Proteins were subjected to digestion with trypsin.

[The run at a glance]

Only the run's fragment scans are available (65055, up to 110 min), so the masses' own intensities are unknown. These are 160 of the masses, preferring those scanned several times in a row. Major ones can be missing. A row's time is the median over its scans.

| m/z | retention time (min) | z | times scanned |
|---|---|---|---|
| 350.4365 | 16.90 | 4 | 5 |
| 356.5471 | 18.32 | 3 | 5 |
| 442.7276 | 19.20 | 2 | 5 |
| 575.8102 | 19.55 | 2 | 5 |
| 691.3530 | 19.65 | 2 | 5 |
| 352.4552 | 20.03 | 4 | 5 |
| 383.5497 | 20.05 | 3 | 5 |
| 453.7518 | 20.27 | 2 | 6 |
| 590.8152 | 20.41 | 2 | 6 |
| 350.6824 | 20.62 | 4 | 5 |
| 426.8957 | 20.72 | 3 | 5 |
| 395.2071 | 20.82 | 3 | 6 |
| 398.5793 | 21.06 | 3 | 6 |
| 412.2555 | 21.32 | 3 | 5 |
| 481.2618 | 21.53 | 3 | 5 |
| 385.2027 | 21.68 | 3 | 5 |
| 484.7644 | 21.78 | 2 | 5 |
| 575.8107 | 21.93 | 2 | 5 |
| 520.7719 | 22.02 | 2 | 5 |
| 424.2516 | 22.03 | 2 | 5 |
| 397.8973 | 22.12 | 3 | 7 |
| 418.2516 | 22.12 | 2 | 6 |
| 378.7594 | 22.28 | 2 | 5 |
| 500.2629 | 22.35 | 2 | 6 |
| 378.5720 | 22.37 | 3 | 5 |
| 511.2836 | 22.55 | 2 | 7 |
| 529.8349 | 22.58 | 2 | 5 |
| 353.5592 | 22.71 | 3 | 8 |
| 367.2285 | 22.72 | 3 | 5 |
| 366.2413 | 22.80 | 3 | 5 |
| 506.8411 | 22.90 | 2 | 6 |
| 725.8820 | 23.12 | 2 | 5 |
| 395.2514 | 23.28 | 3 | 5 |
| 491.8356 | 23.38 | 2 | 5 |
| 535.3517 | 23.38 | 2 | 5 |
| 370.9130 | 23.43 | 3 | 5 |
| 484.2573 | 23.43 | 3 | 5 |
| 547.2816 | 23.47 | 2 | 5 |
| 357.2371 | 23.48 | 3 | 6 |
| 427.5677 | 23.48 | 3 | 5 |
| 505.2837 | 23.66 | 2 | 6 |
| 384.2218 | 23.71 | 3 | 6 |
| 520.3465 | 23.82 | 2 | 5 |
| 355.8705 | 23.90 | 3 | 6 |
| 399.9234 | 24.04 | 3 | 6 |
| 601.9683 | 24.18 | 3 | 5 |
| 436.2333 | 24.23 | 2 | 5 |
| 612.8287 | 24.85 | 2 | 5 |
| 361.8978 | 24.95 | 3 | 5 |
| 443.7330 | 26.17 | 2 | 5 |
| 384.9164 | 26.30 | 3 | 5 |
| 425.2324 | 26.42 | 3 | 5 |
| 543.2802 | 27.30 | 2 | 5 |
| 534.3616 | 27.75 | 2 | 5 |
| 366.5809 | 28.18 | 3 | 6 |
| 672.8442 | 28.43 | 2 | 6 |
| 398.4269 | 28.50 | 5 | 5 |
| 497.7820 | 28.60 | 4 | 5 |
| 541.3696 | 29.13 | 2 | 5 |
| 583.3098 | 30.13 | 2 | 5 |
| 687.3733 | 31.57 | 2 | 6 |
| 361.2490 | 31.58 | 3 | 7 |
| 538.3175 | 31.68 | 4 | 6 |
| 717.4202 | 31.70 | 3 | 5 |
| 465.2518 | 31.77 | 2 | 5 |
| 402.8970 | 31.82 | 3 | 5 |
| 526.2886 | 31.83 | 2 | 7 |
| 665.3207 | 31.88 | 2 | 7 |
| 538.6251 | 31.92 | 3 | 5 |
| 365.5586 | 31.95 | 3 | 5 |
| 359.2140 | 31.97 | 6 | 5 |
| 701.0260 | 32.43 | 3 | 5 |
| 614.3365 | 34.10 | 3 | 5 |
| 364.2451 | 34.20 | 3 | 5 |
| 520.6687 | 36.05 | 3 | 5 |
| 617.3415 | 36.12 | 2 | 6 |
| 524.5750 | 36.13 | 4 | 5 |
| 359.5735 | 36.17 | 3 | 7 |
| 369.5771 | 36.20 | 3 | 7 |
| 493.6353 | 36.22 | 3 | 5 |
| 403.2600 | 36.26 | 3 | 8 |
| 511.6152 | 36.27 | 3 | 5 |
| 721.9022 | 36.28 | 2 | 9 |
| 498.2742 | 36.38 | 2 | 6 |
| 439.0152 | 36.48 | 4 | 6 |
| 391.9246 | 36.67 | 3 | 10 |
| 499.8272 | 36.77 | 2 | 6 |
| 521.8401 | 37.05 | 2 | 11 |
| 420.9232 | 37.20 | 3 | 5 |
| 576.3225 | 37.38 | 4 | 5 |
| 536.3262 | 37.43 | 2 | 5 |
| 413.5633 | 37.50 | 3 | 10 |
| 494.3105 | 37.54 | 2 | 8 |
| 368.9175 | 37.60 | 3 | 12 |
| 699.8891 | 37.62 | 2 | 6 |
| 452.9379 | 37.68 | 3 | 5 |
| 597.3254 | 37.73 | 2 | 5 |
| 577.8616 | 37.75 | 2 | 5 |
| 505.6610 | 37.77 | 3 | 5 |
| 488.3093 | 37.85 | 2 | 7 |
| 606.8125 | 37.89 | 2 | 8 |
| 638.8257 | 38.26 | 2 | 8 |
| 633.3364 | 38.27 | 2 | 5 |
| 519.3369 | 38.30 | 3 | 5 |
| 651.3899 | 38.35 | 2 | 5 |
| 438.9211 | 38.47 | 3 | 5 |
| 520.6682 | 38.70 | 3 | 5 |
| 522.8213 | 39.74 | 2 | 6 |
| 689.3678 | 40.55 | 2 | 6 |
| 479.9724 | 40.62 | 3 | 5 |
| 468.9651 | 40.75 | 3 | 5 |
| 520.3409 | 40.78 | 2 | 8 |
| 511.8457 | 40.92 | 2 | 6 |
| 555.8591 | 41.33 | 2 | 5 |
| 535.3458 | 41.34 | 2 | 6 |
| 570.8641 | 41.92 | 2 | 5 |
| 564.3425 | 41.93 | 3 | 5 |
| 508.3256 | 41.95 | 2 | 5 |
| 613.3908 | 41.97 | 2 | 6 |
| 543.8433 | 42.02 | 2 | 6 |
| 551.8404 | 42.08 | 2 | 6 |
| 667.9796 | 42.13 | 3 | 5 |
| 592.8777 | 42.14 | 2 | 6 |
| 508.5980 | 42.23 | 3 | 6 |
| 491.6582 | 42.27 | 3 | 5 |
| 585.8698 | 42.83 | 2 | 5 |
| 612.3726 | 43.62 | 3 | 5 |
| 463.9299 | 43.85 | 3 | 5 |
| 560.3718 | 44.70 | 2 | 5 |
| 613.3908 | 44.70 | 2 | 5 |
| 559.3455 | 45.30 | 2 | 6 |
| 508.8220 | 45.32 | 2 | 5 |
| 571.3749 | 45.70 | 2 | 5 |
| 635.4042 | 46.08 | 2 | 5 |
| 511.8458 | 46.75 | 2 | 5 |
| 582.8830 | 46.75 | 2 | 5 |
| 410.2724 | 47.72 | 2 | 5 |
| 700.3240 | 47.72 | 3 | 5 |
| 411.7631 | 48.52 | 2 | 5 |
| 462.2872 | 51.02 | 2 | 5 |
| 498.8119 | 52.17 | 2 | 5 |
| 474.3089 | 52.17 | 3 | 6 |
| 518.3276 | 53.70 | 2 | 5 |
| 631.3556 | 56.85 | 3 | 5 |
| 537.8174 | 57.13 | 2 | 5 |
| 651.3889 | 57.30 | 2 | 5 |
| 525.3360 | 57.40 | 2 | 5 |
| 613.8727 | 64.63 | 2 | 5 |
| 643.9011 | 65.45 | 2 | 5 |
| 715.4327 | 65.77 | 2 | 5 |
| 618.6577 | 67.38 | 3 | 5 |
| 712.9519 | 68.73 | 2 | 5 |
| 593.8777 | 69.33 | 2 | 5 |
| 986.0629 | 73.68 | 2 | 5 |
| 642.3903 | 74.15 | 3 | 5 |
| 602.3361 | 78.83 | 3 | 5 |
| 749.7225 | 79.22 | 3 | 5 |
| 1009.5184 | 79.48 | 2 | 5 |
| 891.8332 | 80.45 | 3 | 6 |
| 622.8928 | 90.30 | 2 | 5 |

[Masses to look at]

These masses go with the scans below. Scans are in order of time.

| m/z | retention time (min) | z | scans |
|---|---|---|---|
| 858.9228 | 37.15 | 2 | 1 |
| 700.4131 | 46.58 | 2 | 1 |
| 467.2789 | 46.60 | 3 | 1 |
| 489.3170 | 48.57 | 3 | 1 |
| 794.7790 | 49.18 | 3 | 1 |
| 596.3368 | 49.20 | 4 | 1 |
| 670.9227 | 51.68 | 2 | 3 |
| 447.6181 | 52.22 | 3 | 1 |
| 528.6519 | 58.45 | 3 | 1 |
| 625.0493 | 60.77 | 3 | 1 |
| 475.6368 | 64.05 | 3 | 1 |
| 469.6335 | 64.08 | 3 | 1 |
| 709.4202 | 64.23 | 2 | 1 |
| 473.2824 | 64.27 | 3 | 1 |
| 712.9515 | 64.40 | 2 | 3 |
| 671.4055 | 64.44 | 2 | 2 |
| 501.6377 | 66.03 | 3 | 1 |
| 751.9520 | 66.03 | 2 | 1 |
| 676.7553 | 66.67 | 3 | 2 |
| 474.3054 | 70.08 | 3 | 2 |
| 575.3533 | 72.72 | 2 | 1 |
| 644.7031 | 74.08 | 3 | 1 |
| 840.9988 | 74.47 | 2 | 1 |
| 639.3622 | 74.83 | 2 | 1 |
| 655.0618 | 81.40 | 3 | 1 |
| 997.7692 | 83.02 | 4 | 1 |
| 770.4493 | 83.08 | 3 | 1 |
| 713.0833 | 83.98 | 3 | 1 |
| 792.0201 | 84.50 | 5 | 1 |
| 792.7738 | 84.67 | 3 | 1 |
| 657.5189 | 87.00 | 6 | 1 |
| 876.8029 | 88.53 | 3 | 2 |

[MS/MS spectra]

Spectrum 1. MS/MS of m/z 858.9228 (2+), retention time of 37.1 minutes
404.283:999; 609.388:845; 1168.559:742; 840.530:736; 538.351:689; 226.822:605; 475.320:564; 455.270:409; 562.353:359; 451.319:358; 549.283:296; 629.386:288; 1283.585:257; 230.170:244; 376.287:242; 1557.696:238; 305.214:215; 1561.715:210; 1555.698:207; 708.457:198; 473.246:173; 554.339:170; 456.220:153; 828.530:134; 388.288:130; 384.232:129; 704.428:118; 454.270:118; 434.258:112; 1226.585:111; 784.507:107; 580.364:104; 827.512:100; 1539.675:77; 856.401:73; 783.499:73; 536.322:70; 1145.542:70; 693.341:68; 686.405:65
Ions assigned: 473.246 = y4; 1168.559 = y11; 1283.585 = y12; 434.258 = b1; 549.283 = b2; 693.341 = b4; 856.401 = b5; 456.220 = y4-NH3; 1226.585 = b9-H2O; 305.214 = cleaved tag
Peptide candidates:
1. (tmtpro)-EN(deam)GSYSTTVPNSR | 0.99

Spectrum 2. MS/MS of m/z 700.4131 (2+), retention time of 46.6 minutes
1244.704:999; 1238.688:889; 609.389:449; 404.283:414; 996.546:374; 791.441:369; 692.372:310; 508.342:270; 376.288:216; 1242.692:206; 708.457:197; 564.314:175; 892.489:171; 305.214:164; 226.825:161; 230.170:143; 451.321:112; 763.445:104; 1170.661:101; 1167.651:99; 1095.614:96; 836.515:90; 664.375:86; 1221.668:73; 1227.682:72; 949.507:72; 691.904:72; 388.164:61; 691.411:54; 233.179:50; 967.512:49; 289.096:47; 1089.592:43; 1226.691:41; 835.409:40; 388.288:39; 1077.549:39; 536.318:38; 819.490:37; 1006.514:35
Ions assigned: 451.321 = y1; 508.342 = y2; 609.389 = y3; 708.457 = y4; 836.515 = y5; 996.546 = y6; 404.283 = b1; 564.314 = b2; 692.372 = b3; 791.441 = b4; 892.489 = b5; 949.507 = b6; 819.490 = y5-NH3; 376.288 = a1; 536.318 = a2; 664.375 = a3; 763.445 = a4; 691.411 = precursor-H2O²⁺; 691.904 = precursor-NH3²⁺; 289.096 = int C(cam)Q; 388.164 = int C(cam)QV; 305.214 = cleaved tag
Peptide candidates:
1. (tmtpro)-VC(cam)QVTGK(tmtpro) | 0.99

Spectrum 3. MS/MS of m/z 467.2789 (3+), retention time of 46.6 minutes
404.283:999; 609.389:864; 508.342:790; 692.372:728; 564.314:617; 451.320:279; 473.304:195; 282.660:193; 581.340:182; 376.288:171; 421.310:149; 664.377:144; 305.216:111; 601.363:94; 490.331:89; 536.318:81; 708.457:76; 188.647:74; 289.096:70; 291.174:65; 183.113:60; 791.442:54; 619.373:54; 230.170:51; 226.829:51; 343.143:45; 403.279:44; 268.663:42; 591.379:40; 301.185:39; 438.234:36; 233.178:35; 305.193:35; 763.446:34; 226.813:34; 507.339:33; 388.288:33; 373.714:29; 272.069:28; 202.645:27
Same neutral mass as scan 2, in a different charge state and at about the same time. The peaks in common include scan 2's b1, b2, b3, b4, y1, y2, y3 and y4.
Ions assigned: 451.320 = y1; 508.342 = y2; 609.389 = y3; 708.457 = y4; 404.283 = b1; 564.314 = b2; 692.372 = b3; 791.442 = b4; 490.331 = y2-H2O; 591.379 = y3-H2O; 376.288 = a1; 536.318 = a2; 664.377 = a3; 763.446 = a4; 289.096 = int C(cam)Q; 305.216 = cleaved tag
Peptide candidates:
1. (tmtpro)-VC(cam)QVTGK(tmtpro) | 0.99

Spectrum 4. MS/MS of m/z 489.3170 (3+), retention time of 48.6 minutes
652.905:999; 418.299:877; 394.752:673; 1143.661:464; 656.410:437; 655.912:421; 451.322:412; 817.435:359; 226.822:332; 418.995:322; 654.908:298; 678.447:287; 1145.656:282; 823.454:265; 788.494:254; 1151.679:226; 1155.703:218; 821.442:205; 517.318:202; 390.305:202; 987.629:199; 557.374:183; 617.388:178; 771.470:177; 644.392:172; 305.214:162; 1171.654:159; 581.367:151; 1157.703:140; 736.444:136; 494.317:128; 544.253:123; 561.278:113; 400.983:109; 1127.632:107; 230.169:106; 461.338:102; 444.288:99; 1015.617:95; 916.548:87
Ions assigned: 451.322 = y1; 678.447 = y4; 788.494 = b4; 394.752 = b4²⁺; 916.548 = b6; 1015.617 = b7; 987.629 = y7-H2O; 494.317 = y7-H2O²⁺; 557.374 = b2-NH3; 771.470 = b4-NH3; 305.214 = cleaved tag
Peptide candidates:
1. (tmtpro)-RLVDAGVK(tmtpro) | 0.40

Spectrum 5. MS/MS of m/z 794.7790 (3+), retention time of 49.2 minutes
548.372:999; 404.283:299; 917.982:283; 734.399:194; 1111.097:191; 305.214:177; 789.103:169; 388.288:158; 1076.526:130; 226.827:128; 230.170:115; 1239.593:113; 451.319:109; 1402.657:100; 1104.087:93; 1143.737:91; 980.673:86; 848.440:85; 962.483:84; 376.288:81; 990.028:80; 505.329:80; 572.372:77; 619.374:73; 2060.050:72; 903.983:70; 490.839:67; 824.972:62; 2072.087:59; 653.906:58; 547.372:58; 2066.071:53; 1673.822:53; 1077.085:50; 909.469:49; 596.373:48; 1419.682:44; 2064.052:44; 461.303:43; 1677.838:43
Ions assigned: 451.319 = y1; 548.372 = y2; 980.673 = y3; 490.839 = y3²⁺; 1143.737 = y4; 572.372 = y4²⁺; 653.906 = y5²⁺; 824.972 = y8²⁺; 990.028 = y11²⁺; 404.283 = b1; 505.329 = b2; 619.374 = b3; 734.399 = b4; 848.440 = b5; 962.483 = b6; 1076.526 = b7; 1239.593 = b8; 1402.657 = b9; 917.982 = b10²⁺; 909.469 = b10-NH3²⁺; 376.288 = a1; 789.103 = precursor-NH3³⁺; 596.373 = int YK(tmtpro); 305.214 = cleaved tag
Peptide candidates:
1. (tmtpro)-VTNDNNNYYK(tmtpro)PK(tmtpro) | 0.99

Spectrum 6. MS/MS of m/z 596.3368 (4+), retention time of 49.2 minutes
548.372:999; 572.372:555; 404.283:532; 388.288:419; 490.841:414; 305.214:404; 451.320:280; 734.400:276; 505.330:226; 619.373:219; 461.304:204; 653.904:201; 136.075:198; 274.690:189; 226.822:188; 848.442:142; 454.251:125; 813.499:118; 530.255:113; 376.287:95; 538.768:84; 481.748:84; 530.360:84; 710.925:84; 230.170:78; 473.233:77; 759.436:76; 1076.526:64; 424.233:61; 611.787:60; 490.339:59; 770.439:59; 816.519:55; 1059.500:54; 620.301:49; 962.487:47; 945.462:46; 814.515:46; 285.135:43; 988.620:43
The same neutral mass as scan 5, in a different charge state and at about the same time. Shared peaks include that scan's b5, b6, b7, y1, y2, y3²⁺, y4²⁺ and y5²⁺.
Ions assigned: 451.320 = y1; 548.372 = y2; 274.690 = y2²⁺; 490.841 = y3²⁺; 572.372 = y4²⁺; 653.904 = y5²⁺; 710.925 = y6²⁺; 404.283 = b1; 505.330 = b2; 619.373 = b3; 734.400 = b4; 848.442 = b5; 962.487 = b6; 1076.526 = b7; 530.360 = y2-H2O; 759.436 = y7-NH3²⁺; 945.462 = b6-NH3; 1059.500 = b7-NH3; 376.287 = a1; 136.075 = immonium Y; 305.214 = cleaved tag
Peptide candidates:
1. (tmtpro)-VTNDNNNYYK(tmtpro)PK(tmtpro) | 0.99

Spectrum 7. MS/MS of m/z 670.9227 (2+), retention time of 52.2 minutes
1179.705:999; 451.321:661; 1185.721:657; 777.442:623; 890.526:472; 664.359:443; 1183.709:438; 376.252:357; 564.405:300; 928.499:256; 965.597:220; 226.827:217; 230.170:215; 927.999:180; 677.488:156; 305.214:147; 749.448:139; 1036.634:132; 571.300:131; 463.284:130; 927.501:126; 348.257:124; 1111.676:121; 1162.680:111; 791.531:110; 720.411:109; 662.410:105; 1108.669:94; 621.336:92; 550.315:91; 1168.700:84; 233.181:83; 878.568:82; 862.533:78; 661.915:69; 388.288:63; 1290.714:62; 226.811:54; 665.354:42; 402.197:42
Ions assigned: 451.321 = y1; 564.405 = y2; 677.488 = y3; 791.531 = y4; 878.568 = y5; 965.597 = y6; 376.252 = b1; 463.284 = b2; 550.315 = b3; 664.359 = b4; 777.442 = b5; 890.526 = b6; 348.257 = a1; 749.448 = a5; 862.533 = a6; 661.915 = precursor-H2O²⁺; 662.410 = precursor-NH3²⁺; 402.197 = int SSNL; 305.214 = cleaved tag
Peptide candidates:
1. (tmtpro)-ASSNLIK(tmtpro) | 0.95

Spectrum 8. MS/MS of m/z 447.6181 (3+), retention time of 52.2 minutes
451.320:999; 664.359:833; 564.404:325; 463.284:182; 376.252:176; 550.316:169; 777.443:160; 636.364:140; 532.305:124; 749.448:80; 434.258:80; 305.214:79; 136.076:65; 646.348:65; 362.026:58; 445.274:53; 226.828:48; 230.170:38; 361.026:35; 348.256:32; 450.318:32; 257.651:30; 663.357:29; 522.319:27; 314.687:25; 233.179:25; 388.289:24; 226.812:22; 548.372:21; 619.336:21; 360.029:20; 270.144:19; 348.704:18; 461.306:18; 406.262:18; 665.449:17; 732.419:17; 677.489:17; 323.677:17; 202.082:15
Same neutral mass as scan 7, in a different charge state and at about the same time. Shared peaks include that scan's b1, b2, b3, b4, b5, y1, y2 and y3.
Ions assigned: 451.320 = y1; 564.404 = y2; 677.489 = y3; 376.252 = b1; 463.284 = b2; 550.316 = b3; 664.359 = b4; 777.443 = b5; 445.274 = b2-H2O; 532.305 = b3-H2O; 646.348 = b4-H2O; 348.256 = a1; 522.319 = a3; 636.364 = a4; 749.448 = a5; 202.082 = int SN; 305.214 = cleaved tag
Peptide candidates:
1. (tmtpro)-ASSNLIK(tmtpro) | 0.95

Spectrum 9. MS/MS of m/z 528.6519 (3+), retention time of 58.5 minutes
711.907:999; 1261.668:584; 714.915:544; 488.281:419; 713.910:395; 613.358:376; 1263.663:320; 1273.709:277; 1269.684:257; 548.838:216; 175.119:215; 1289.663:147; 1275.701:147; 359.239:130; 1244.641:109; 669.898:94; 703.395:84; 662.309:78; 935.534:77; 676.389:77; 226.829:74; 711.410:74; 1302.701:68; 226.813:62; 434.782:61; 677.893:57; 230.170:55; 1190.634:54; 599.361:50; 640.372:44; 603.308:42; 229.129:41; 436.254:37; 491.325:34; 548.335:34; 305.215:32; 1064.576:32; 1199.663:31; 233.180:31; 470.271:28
Ions assigned: 175.119 = y1; 359.239 = y3; 488.281 = y4; 603.308 = y5; 436.254 = b1; 434.782 = b2²⁺; 491.325 = b3²⁺; 548.838 = b4²⁺; 613.358 = b5²⁺; 669.898 = b6²⁺; 229.129 = y2-NH3; 470.271 = y4-H2O; 305.215 = cleaved tag
Peptide candidates:
1. (tmtpro)-MK(tmtpro)LDEIAR | 0.99

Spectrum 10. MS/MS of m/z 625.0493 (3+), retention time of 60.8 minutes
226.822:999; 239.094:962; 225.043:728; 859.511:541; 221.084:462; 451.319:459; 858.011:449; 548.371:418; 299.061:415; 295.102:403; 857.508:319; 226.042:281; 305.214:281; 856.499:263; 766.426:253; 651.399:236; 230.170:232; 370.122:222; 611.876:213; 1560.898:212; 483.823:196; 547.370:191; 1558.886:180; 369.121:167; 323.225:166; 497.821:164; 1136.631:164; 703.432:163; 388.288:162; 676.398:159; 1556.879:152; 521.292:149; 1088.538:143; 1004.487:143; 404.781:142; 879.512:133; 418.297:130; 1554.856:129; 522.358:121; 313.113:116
Ions assigned: 451.319 = y1; 522.358 = y2; 651.399 = y3; 766.426 = y4; 879.512 = y5; 1136.631 = y7; 404.781 = b2²⁺; 497.821 = b3²⁺; 611.876 = b5²⁺; 676.398 = b6²⁺; 305.214 = cleaved tag
Peptide candidates:
1. (tmtpro)-K(tmtpro)AWIDEAK(tmtpro) | 0.99

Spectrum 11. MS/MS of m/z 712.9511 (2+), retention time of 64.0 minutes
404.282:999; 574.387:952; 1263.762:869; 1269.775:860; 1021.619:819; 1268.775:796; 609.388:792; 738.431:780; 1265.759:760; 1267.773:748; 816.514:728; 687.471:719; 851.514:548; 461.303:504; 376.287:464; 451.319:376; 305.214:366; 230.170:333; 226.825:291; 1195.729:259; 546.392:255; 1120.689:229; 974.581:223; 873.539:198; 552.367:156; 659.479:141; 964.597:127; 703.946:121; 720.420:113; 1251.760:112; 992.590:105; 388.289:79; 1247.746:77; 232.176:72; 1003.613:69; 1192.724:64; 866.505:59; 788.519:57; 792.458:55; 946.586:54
Ions assigned: 451.319 = y1; 552.367 = y2; 609.388 = y3; 738.431 = y4; 851.514 = y5; 964.597 = y6; 1021.619 = y7; 404.282 = b1; 461.303 = b2; 574.387 = b3; 687.471 = b4; 816.514 = b5; 873.539 = b6; 974.581 = b7; 720.420 = y4-H2O; 946.586 = y6-H2O; 1003.613 = y7-H2O; 376.287 = a1; 546.392 = a3; 659.479 = a4; 788.519 = a5; 703.946 = precursor-H2O²⁺; 305.214 = cleaved tag
Peptide candidates:
1. (tmtpro)-VGLIEGTK(tmtpro) | 0.99

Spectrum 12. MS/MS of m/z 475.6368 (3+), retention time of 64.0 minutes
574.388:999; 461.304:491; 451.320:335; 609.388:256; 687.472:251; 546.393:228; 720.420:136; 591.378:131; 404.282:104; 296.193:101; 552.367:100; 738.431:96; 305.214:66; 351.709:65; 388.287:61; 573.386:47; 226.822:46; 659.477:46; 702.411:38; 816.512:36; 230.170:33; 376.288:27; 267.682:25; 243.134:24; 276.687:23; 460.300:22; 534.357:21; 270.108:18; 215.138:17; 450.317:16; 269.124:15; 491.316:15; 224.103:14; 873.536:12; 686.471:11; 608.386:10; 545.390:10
Same neutral mass as scan 11, in a different charge state and at about the same time. Shared peaks include that scan's b3, b4, b5, b6, y1, y2, y3 and y4.
Ions assigned: 451.320 = y1; 552.367 = y2; 276.687 = y2²⁺; 609.388 = y3; 738.431 = y4; 404.282 = b1; 461.304 = b2; 574.388 = b3; 687.472 = b4; 816.512 = b5; 873.536 = b6; 534.357 = y2-H2O; 267.682 = y2-H2O²⁺; 591.378 = y3-H2O; 296.193 = y3-H2O²⁺; 720.420 = y4-H2O; 376.288 = a1; 546.393 = a3; 659.477 = a4; 215.138 = int IE-CO; 243.134 = int IE; 305.214 = cleaved tag
Peptide candidates:
1. (tmtpro)-VGLIEGTK(tmtpro) | 0.99

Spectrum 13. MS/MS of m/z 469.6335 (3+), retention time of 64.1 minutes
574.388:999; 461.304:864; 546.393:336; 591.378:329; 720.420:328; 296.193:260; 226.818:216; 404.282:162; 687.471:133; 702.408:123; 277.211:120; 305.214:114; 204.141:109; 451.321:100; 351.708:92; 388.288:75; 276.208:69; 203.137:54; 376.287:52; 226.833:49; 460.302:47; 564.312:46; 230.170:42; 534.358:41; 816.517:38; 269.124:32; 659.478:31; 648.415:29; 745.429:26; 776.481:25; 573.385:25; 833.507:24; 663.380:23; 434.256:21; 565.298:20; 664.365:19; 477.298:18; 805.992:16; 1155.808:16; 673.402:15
Against scan 11, this peptide measures about 18.01 Da lighter. Shared peaks include that scan's b1, b2, b3, b4, b5 and y1. Shifted by that mass: scan 11's y2 to 534.358, y3 to 591.378, y4 to 720.420, y5 to 833.507.
Ions assigned: 451.321 = y1; 534.358 = y2; 591.378 = y3; 296.193 = y3²⁺; 720.420 = y4; 833.507 = y5; 404.282 = b1; 461.304 = b2; 574.388 = b3; 687.471 = b4; 816.517 = b5; 702.408 = y4-H2O; 351.708 = y4-H2O²⁺; 376.287 = a1; 546.393 = a3; 659.478 = a4; 305.214 = cleaved tag
Peptide candidates:
1. (tmtpro)-VGLIEGT(-h2o)K(tmtpro) | 0.90

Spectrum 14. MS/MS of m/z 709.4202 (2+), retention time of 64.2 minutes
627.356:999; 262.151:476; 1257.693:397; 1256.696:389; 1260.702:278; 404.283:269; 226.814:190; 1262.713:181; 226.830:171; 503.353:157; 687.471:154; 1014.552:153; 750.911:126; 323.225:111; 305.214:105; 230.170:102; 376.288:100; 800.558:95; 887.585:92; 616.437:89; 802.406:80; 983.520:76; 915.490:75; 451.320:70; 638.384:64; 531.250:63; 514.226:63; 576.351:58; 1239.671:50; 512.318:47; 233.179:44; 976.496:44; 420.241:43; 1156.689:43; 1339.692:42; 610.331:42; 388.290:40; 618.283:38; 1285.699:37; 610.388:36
Ions assigned: 262.151 = y2; 531.250 = y5; 618.283 = y6; 802.406 = y8; 915.490 = y9; 1014.552 = y10; 404.283 = b1; 503.353 = b2; 616.437 = b3; 687.471 = b4; 800.558 = b5; 887.585 = b6; 1156.689 = b9; 514.226 = y5-NH3; 376.288 = a1; 305.214 = cleaved tag
Peptide candidates:
1. (tmtpro)-VVIAISPGDSR | 0.99

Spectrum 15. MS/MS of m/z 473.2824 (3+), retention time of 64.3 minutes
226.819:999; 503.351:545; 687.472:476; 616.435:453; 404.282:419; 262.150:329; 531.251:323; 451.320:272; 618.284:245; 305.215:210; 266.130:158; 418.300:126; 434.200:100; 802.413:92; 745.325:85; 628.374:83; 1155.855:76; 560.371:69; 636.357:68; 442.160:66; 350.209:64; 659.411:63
Same neutral mass as scan 14, at another charge and at about the same time. The peaks in common include that scan's b1, b2, b3, b4, y2, y5 and y6.
Ions assigned: 262.150 = y2; 434.200 = y4; 531.251 = y5; 266.130 = y5²⁺; 618.284 = y6; 404.282 = b1; 503.351 = b2; 616.435 = b3; 687.472 = b4; 305.215 = cleaved tag
Peptide candidates:
1. (tmtpro)-VVIAISPGDSR | 0.99

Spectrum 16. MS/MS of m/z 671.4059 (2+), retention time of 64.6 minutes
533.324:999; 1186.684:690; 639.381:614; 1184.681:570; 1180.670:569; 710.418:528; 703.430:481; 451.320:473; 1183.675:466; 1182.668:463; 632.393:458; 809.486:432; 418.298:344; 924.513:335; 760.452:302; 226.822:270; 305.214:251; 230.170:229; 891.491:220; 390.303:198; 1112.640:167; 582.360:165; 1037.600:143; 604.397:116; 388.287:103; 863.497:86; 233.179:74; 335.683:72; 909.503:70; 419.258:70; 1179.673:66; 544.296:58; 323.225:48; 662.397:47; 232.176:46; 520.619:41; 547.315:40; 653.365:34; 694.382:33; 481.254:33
Ions assigned: 451.320 = y1; 582.360 = y2; 639.381 = y3; 710.418 = y4; 809.486 = y5; 924.513 = y6; 418.298 = b1; 533.324 = b2; 632.393 = b3; 703.430 = b4; 760.452 = b5; 891.491 = b6; 390.303 = a1; 604.397 = a3; 863.497 = a6; 662.397 = precursor-H2O²⁺; 305.214 = cleaved tag
Peptide candidates:
1. (tmtpro)-LDVAGMK(tmtpro) | 0.99

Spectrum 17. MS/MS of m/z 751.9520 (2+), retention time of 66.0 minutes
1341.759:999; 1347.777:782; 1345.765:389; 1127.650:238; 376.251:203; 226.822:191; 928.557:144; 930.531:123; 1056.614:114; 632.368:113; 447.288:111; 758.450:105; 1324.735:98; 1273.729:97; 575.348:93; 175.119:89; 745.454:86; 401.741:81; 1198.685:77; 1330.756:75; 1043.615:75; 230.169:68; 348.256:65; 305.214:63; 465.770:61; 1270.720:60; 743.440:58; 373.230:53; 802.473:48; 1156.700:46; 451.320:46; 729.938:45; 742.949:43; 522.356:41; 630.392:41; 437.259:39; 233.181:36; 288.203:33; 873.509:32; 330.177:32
Ions assigned: 175.119 = y1; 630.392 = y6; 758.450 = y8; 928.557 = y10; 1056.614 = y11; 1127.650 = y12; 376.251 = b1; 447.288 = b2; 575.348 = b3; 632.368 = b4; 745.454 = b5; 802.473 = b6; 873.509 = b7; 930.531 = b8; 1043.615 = b9; 1156.700 = b10; 330.177 = y3-NH3; 348.256 = a1; 742.949 = precursor-H2O²⁺; 743.440 = precursor-NH3²⁺; 305.214 = cleaved tag
Peptide candidates:
1. (tmtpro)-AAQGIGAGLLTAR | 0.99

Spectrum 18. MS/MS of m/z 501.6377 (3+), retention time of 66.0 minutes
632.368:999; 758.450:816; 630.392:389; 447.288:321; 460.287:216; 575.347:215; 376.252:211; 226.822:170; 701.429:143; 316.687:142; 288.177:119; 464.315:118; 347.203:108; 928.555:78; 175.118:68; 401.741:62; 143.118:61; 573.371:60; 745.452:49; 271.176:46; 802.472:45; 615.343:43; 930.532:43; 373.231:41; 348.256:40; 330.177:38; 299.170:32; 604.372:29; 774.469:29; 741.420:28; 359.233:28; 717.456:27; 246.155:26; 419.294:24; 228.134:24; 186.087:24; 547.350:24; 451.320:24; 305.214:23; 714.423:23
The same neutral mass as scan 17, in a different charge state and at about the same time. The peaks in common include scan 17's b4, b5, b6, b8, y1, y6, y8 and y10.
Ions assigned: 175.118 = y1; 246.155 = y2; 347.203 = y3; 460.287 = y4; 573.371 = y5; 630.392 = y6; 701.429 = y7; 758.450 = y8; 928.555 = y10; 376.252 = b1; 447.288 = b2; 575.347 = b3; 632.368 = b4; 745.452 = b5; 802.472 = b6; 930.532 = b8; 330.177 = y3-NH3; 741.420 = y8-NH3; 615.343 = b4-NH3; 348.256 = a1; 419.294 = a2; 547.350 = a3; 604.372 = a4; 717.456 = a5; 186.087 = int QG; 228.134 = int GIG; 299.170 = int QGI; 305.214 = cleaved tag
Peptide candidates:
1. (tmtpro)-AAQGIGAGLLTAR | 0.99

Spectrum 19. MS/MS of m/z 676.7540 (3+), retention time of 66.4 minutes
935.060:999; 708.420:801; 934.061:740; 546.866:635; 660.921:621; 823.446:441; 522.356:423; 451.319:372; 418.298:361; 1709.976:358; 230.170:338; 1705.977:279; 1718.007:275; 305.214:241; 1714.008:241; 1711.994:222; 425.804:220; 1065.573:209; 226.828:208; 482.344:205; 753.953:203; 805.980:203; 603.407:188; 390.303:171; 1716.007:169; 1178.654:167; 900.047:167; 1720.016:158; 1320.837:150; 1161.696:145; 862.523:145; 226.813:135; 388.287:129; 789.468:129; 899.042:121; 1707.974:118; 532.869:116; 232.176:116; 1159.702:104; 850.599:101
Ions assigned: 451.319 = y1; 522.356 = y2; 708.420 = y4; 823.446 = y5; 1065.573 = y7; 1178.654 = y8; 805.980 = y9²⁺; 418.298 = b1; 850.599 = b2; 425.804 = b2²⁺; 482.344 = b3²⁺; 546.866 = b4²⁺; 603.407 = b5²⁺; 1320.837 = b6; 660.921 = b6²⁺; 753.953 = b8²⁺; 789.468 = b9²⁺; 390.303 = a1; 305.214 = cleaved tag
Peptide candidates:
1. (tmtpro)-IK(tmtpro)IEIDGEAK(tmtpro) | 0.99

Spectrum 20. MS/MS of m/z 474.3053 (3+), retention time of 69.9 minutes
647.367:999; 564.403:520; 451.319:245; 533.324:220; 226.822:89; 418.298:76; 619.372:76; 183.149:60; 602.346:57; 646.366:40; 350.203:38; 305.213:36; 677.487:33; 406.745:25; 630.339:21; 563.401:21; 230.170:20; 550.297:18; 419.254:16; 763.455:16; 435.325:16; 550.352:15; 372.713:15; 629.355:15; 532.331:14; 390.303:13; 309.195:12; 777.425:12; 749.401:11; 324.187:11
Ions assigned: 451.319 = y1; 564.403 = y2; 677.487 = y3; 418.298 = b1; 533.324 = b2; 647.367 = b3; 629.355 = b3-H2O; 630.339 = b3-NH3; 390.303 = a1; 619.372 = a3; 305.213 = cleaved tag
Peptide candidates:
1. (tmtpro)-LDNPILK(tmtpro) | 0.99

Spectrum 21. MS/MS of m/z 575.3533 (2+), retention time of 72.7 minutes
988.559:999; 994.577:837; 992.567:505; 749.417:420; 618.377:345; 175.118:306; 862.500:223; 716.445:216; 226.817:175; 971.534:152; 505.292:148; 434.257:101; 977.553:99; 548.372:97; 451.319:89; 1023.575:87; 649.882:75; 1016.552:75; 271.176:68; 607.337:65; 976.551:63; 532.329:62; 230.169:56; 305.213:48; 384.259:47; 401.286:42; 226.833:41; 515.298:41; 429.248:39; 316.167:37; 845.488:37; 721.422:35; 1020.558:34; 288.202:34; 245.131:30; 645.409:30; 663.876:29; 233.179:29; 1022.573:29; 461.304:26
Ions assigned: 175.118 = y1; 288.202 = y2; 401.286 = y3; 532.329 = y4; 645.409 = y5; 716.445 = y6; 434.257 = b1; 505.292 = b2; 618.377 = b3; 749.417 = b4; 862.500 = b5; 271.176 = y2-NH3; 384.259 = y3-NH3; 515.298 = y4-NH3; 721.422 = a4; 316.167 = int AIM; 429.248 = int AIML; 305.213 = cleaved tag
Peptide candidates:
1. (tmtpro)-EAIMLLR | 0.99

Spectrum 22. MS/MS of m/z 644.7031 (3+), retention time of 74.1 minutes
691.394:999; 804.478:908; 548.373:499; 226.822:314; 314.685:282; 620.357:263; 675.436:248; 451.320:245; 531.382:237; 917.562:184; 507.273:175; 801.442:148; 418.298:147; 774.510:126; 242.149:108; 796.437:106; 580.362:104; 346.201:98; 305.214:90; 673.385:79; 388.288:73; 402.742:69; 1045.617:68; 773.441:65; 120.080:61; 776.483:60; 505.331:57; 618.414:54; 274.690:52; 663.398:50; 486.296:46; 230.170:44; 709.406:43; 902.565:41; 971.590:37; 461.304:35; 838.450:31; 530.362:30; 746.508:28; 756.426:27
Ions assigned: 451.320 = y1; 580.362 = y2; 709.406 = y3; 796.437 = y4; 418.298 = b1; 505.331 = b2; 618.414 = b3; 675.436 = b4; 774.510 = b5; 902.565 = b6; 691.394 = y3-H2O; 346.201 = y3-H2O²⁺; 971.590 = b7-H2O; 746.508 = a5; 120.080 = immonium F; 305.214 = cleaved tag
Peptide candidates:
1. (tmtpro)-ISIGVQSFSEEK(tmtpro) | 0.99

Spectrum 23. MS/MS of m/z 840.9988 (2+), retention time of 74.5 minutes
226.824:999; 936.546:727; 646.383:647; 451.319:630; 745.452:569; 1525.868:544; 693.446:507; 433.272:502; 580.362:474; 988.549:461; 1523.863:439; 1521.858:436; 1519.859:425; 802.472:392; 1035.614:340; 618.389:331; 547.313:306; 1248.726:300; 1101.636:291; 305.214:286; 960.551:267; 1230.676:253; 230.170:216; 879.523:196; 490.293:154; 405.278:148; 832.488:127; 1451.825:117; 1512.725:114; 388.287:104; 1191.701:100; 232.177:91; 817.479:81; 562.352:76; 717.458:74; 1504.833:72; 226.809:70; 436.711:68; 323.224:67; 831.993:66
Ions assigned: 451.319 = y1; 580.362 = y2; 693.446 = y3; 879.523 = y4; 936.546 = y5; 1035.614 = y6; 1191.701 = y8; 1248.726 = y9; 433.272 = b1; 490.293 = b2; 547.313 = b3; 646.383 = b4; 745.452 = b5; 802.472 = b6; 988.549 = b7; 1101.636 = b8; 1230.676 = b9; 562.352 = y2-H2O; 405.278 = a1; 618.389 = a4; 717.458 = a5; 960.551 = a7; 831.993 = precursor-H2O²⁺; 832.488 = precursor-NH3²⁺; 305.214 = cleaved tag
Peptide candidates:
1. (tmtpro)-QGGVVGWIEK(tmtpro) | 0.99

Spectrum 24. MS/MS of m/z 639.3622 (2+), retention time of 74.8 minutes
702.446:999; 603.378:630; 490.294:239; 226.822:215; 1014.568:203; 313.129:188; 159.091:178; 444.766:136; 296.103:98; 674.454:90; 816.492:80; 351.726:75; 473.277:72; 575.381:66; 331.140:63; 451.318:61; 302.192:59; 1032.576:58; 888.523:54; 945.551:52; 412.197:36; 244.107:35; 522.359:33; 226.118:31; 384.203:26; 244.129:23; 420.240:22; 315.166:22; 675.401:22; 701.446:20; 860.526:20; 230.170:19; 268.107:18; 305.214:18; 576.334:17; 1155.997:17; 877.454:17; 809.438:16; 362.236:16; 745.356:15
Ions assigned: 362.236 = b1; 490.294 = b2; 603.378 = b3; 702.446 = b4; 888.523 = b5; 945.551 = b6; 1032.576 = b7; 315.166 = y4-H2O; 1014.568 = b7-H2O; 575.381 = a3; 674.454 = a4; 860.526 = a5; 226.118 = int GSV-H2O; 244.107 = int WG; 244.129 = int GSV; 313.129 = int WGS-H2O; 331.140 = int WGS; 159.091 = immonium W; 305.214 = cleaved tag
Peptide candidates:
1. (tmtpro)-GQLVWGSVAG | 0.95

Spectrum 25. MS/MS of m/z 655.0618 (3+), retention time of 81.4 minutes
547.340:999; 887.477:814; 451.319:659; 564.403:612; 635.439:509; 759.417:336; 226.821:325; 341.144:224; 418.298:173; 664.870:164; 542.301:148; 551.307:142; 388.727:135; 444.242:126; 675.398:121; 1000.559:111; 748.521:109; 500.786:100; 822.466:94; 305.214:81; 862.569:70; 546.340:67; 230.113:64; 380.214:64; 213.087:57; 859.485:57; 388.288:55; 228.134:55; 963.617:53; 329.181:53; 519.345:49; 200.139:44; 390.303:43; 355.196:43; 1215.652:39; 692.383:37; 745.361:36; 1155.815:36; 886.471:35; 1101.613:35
Ions assigned: 451.319 = y1; 564.403 = y2; 635.439 = y3; 748.521 = y4; 862.569 = y5; 963.617 = y6; 418.298 = b1; 547.340 = b2; 759.417 = b4; 887.477 = b5; 1000.559 = b6; 1101.613 = b7; 1215.652 = b8; 390.303 = a1; 519.345 = a2; 859.485 = a5; 200.139 = int NL-CO; 213.087 = int PD; 228.134 = int NL; 329.181 = int ITN; 341.144 = int PDQ; 305.214 = cleaved tag
Peptide candidates:
1. (tmtpro)-LEPDQITNLALK(tmtpro) | 0.99

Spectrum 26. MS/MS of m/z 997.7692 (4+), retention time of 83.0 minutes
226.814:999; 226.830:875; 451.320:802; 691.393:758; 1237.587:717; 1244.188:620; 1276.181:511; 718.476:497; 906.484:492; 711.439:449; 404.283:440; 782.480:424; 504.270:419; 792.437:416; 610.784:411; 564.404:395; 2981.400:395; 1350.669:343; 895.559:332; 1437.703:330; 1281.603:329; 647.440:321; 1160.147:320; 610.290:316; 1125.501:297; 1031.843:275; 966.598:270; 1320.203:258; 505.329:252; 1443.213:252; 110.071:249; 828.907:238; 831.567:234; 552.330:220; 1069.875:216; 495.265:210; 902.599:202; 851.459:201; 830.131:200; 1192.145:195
Ions assigned: 451.320 = y1; 564.404 = y2; 711.439 = y3; 782.480 = y4; 895.559 = y5; 966.598 = y6; 552.330 = y7²⁺; 1192.145 = y18²⁺; 1276.181 = y20²⁺; 404.283 = b1; 505.329 = b2; 691.393 = b4; 792.437 = b5; 906.484 = b6; 1237.587 = b9; 1350.669 = b10; 1437.703 = b11; 1281.603 = b21²⁺; 1443.213 = b24²⁺; 1031.843 = b26³⁺; 647.440 = y3-CH4SO; 718.476 = y4-CH4SO; 831.567 = y5-CH4SO; 902.599 = y6-CH4SO; 1160.147 = y18-CH4SO²⁺; 1244.188 = y20-CH4SO²⁺; 110.071 = immonium H
Peptide candidates:
1. (tmtpro)-VTGETNTDDLSPAPDAW(diox)SRPDIPLHALAM(ox)LK(tmtpro) | 0.80

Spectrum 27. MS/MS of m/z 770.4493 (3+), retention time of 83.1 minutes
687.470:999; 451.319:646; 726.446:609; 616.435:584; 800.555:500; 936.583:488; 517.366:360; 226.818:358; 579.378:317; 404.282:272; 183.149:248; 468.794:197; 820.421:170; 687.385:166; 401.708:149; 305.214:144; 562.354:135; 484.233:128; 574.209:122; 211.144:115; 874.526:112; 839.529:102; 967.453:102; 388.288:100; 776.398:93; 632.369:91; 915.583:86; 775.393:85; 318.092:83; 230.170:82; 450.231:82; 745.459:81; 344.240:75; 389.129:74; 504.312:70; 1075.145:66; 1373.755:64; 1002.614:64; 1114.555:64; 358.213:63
Ions assigned: 451.319 = y1; 579.378 = y2; 726.446 = y3; 839.529 = y4; 936.583 = y5; 468.794 = y5²⁺; 504.312 = y6²⁺; 404.282 = b1; 517.366 = b2; 616.435 = b3; 687.470 = b4; 800.555 = b5; 915.583 = b6; 1002.614 = b7; 1373.755 = b11; 562.354 = y2-NH3; 183.149 = int PI-CO; 211.144 = int PI; 318.092 = int N(deam)SD; 358.213 = int PIF; 389.129 = int N(deam)SDA; 305.214 = cleaved tag
Peptide candidates:
1. (tmtpro)-VIVAIN(deam)SDANAPIFQK(tmtpro) | 0.98

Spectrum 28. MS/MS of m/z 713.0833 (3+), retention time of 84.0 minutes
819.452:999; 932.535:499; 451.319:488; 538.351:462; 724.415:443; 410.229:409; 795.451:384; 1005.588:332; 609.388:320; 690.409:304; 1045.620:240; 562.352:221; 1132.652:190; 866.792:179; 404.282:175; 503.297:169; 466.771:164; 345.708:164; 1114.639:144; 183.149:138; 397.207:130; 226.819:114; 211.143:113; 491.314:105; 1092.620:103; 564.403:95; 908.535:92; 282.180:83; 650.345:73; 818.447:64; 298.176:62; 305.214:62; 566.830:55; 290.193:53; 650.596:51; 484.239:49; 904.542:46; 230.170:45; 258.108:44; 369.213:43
Ions assigned: 451.319 = y1; 538.351 = y2; 609.388 = y3; 724.415 = y4; 795.451 = y5; 908.535 = y6; 1005.588 = y7; 503.297 = y7²⁺; 1092.620 = y8; 404.282 = b1; 491.314 = b2; 562.352 = b3; 690.409 = b4; 819.452 = b5; 932.535 = b6; 1045.620 = b7; 1132.652 = b8; 1114.639 = b8-H2O; 904.542 = a6; 183.149 = int PL-CO; 211.143 = int PL; 258.108 = int QE; 282.180 = int PLA; 298.176 = int LSP; 369.213 = int SPLA; 397.207 = int PLAD; 305.214 = cleaved tag
Peptide candidates:
1. (tmtpro)-VSAQELLSPLADASK(tmtpro) | 0.99

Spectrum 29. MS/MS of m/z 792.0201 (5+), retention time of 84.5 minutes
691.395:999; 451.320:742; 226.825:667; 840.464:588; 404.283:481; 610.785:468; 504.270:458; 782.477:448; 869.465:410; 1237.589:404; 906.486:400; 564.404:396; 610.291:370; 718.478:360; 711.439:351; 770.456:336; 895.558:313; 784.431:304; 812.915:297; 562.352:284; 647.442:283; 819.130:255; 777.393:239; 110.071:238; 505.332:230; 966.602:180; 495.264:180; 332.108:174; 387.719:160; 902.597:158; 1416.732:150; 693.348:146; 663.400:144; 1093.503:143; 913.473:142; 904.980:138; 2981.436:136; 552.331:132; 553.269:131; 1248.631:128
Ions assigned: 451.320 = y1; 564.404 = y2; 711.439 = y3; 782.477 = y4; 895.558 = y5; 966.602 = y6; 552.331 = y7²⁺; 784.431 = y18³⁺; 840.464 = y20³⁺; 404.283 = b1; 505.332 = b2; 562.352 = b3; 691.395 = b4; 906.486 = b6; 1237.589 = b9; 647.442 = y3-CH4SO; 718.478 = y4-CH4SO; 902.597 = y6-CH4SO; 663.400 = a4; 332.108 = int TDD; 110.071 = immonium H
Peptide candidates:
1. (tmtpro)-VTGETNTDDLSPAPDAWSRPDIPLHALAM(ox)LK(tmtpro) | 0.99

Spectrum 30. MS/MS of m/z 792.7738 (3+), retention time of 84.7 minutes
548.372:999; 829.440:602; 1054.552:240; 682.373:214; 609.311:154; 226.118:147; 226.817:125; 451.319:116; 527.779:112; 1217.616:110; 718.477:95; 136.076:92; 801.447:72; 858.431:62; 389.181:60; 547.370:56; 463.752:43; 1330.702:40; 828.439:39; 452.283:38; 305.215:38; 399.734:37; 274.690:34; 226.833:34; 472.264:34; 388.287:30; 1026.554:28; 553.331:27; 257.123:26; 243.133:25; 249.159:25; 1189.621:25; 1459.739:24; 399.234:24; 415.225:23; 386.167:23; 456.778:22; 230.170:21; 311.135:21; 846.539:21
Ions assigned: 451.319 = y1; 548.372 = y2; 274.690 = y2²⁺; 718.477 = y4; 846.539 = y5; 452.283 = b1; 553.331 = b2; 682.373 = b3; 829.440 = b4; 1054.552 = b6; 1217.616 = b7; 1330.702 = b8; 1459.739 = b9; 801.447 = a4; 1026.554 = a6; 1189.621 = a7; 226.118 = int PQ; 243.133 = int IE; 257.123 = int AQG; 386.167 = int EAQG; 389.181 = int PQY; 136.076 = immonium Y; 305.215 = cleaved tag
Peptide candidates:
1. (tmtpro)-FTEFPQYIEAQGIPK(tmtpro) | 0.99

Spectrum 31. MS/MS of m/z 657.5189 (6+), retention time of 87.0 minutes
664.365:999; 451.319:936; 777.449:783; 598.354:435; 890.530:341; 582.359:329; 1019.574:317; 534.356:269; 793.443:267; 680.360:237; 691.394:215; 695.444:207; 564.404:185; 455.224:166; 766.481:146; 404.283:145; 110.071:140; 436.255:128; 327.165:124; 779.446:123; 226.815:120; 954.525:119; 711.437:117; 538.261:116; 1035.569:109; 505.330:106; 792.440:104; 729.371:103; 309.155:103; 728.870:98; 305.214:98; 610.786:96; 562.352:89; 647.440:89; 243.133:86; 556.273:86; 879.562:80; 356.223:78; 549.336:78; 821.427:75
Relative to scan 29, this peptide measures about 15.99 Da lighter. Recurring here: scan 29's b1, b2, b3, b4, y1 and y2. Shifted by that mass: that scan's y3 to 695.444, y4 to 766.481, y5 to 879.562.
Ions assigned: 451.319 = y1; 564.404 = y2; 695.444 = y3; 766.481 = y4; 879.562 = y5; 404.283 = b1; 505.330 = b2; 562.352 = b3; 691.394 = b4; 792.440 = b5; 534.356 = a3; 110.071 = immonium H; 305.214 = cleaved tag
Peptide candidates:
1. (tmtpro)-VTGETNTDDLSPAPDAWSRPDIPLHALAMLK(tmtpro) | 0.90
Apparently also in the isolation window: (tmtpro)-MLDILEPTQQTVDQLM(ox)K(tmtpro)/4 at m/z 657.61, with 549.336 = b2; 598.354 = y2; 664.365 = b3; 711.437 = y3; 777.449 = b4; 890.530 = b5; 954.525 = y5; 1019.574 = b6

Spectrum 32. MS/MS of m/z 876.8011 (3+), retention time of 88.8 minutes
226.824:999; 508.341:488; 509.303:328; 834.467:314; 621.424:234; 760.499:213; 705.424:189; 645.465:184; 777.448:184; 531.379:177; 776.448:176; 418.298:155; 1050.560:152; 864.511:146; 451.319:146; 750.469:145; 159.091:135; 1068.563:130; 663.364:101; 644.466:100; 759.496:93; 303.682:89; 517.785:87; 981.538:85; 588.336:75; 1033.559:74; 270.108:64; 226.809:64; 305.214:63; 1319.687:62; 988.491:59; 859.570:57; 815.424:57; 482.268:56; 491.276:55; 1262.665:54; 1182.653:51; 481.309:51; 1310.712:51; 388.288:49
Ions assigned: 451.319 = y1; 508.341 = y2; 621.424 = y3; 750.469 = y4; 864.511 = y5; 1262.665 = y8; 1319.687 = y9; 509.303 = b2; 705.424 = b4; 834.467 = b5; 981.538 = b6; 1068.563 = b7; 1033.559 = y6-NH3; 815.424 = y12-H2O²⁺; 1050.560 = b7-H2O; 481.309 = a2; 270.108 = int GPD; 159.091 = immonium W; 305.214 = cleaved tag
Peptide candidates:
1. (tmtpro)-GFPVEFSIQGPDWNELGK(tmtpro) | 0.99

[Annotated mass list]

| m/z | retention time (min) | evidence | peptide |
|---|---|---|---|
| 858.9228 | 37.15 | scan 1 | (tmtpro)-EN(deam)GSYSTTVPNSR |
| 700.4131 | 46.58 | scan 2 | (tmtpro)-VC(cam)QVTGK(tmtpro) |
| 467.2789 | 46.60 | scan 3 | (tmtpro)-VC(cam)QVTGK(tmtpro) |
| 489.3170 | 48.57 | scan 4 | (tmtpro)-RLVDAGVK(tmtpro) (only a guess) |
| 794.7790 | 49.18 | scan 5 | (tmtpro)-VTNDNNNYYK(tmtpro)PK(tmtpro) |
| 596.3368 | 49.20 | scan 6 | (tmtpro)-VTNDNNNYYK(tmtpro)PK(tmtpro) |
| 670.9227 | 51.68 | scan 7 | (tmtpro)-ASSNLIK(tmtpro) |
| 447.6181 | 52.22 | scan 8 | (tmtpro)-ASSNLIK(tmtpro) |
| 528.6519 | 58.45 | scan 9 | (tmtpro)-MK(tmtpro)LDEIAR |
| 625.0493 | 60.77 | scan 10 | (tmtpro)-K(tmtpro)AWIDEAK(tmtpro) |
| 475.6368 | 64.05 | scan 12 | (tmtpro)-VGLIEGTK(tmtpro) |
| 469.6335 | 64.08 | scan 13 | (tmtpro)-VGLIEGT(-h2o)K(tmtpro) |
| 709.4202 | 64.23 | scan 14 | (tmtpro)-VVIAISPGDSR |
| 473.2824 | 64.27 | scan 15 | (tmtpro)-VVIAISPGDSR |
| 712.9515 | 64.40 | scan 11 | (tmtpro)-VGLIEGTK(tmtpro) |
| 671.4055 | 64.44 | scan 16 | (tmtpro)-LDVAGMK(tmtpro) |
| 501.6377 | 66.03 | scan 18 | (tmtpro)-AAQGIGAGLLTAR |
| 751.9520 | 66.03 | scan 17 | (tmtpro)-AAQGIGAGLLTAR |
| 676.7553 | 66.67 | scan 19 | (tmtpro)-IK(tmtpro)IEIDGEAK(tmtpro) |
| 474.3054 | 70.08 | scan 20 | (tmtpro)-LDNPILK(tmtpro) |
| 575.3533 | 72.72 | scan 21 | (tmtpro)-EAIMLLR |
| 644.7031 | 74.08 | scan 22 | (tmtpro)-ISIGVQSFSEEK(tmtpro) |
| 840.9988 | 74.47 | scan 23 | (tmtpro)-QGGVVGWIEK(tmtpro) |
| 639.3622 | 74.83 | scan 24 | (tmtpro)-GQLVWGSVAG |
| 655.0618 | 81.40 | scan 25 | (tmtpro)-LEPDQITNLALK(tmtpro) |
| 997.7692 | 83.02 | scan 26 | (tmtpro)-VTGETNTDDLSPAPDAW(diox)SRPDIPLHALAM(ox)LK(tmtpro) (uncertain) |
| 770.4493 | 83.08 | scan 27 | (tmtpro)-VIVAIN(deam)SDANAPIFQK(tmtpro) |
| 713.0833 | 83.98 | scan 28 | (tmtpro)-VSAQELLSPLADASK(tmtpro) |
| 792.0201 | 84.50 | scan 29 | (tmtpro)-VTGETNTDDLSPAPDAWSRPDIPLHALAM(ox)LK(tmtpro) |
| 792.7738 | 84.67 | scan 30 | (tmtpro)-FTEFPQYIEAQGIPK(tmtpro) |
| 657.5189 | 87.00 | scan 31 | (tmtpro)-VTGETNTDDLSPAPDAWSRPDIPLHALAMLK(tmtpro) |
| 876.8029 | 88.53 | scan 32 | (tmtpro)-GFPVEFSIQGPDWNELGK(tmtpro) |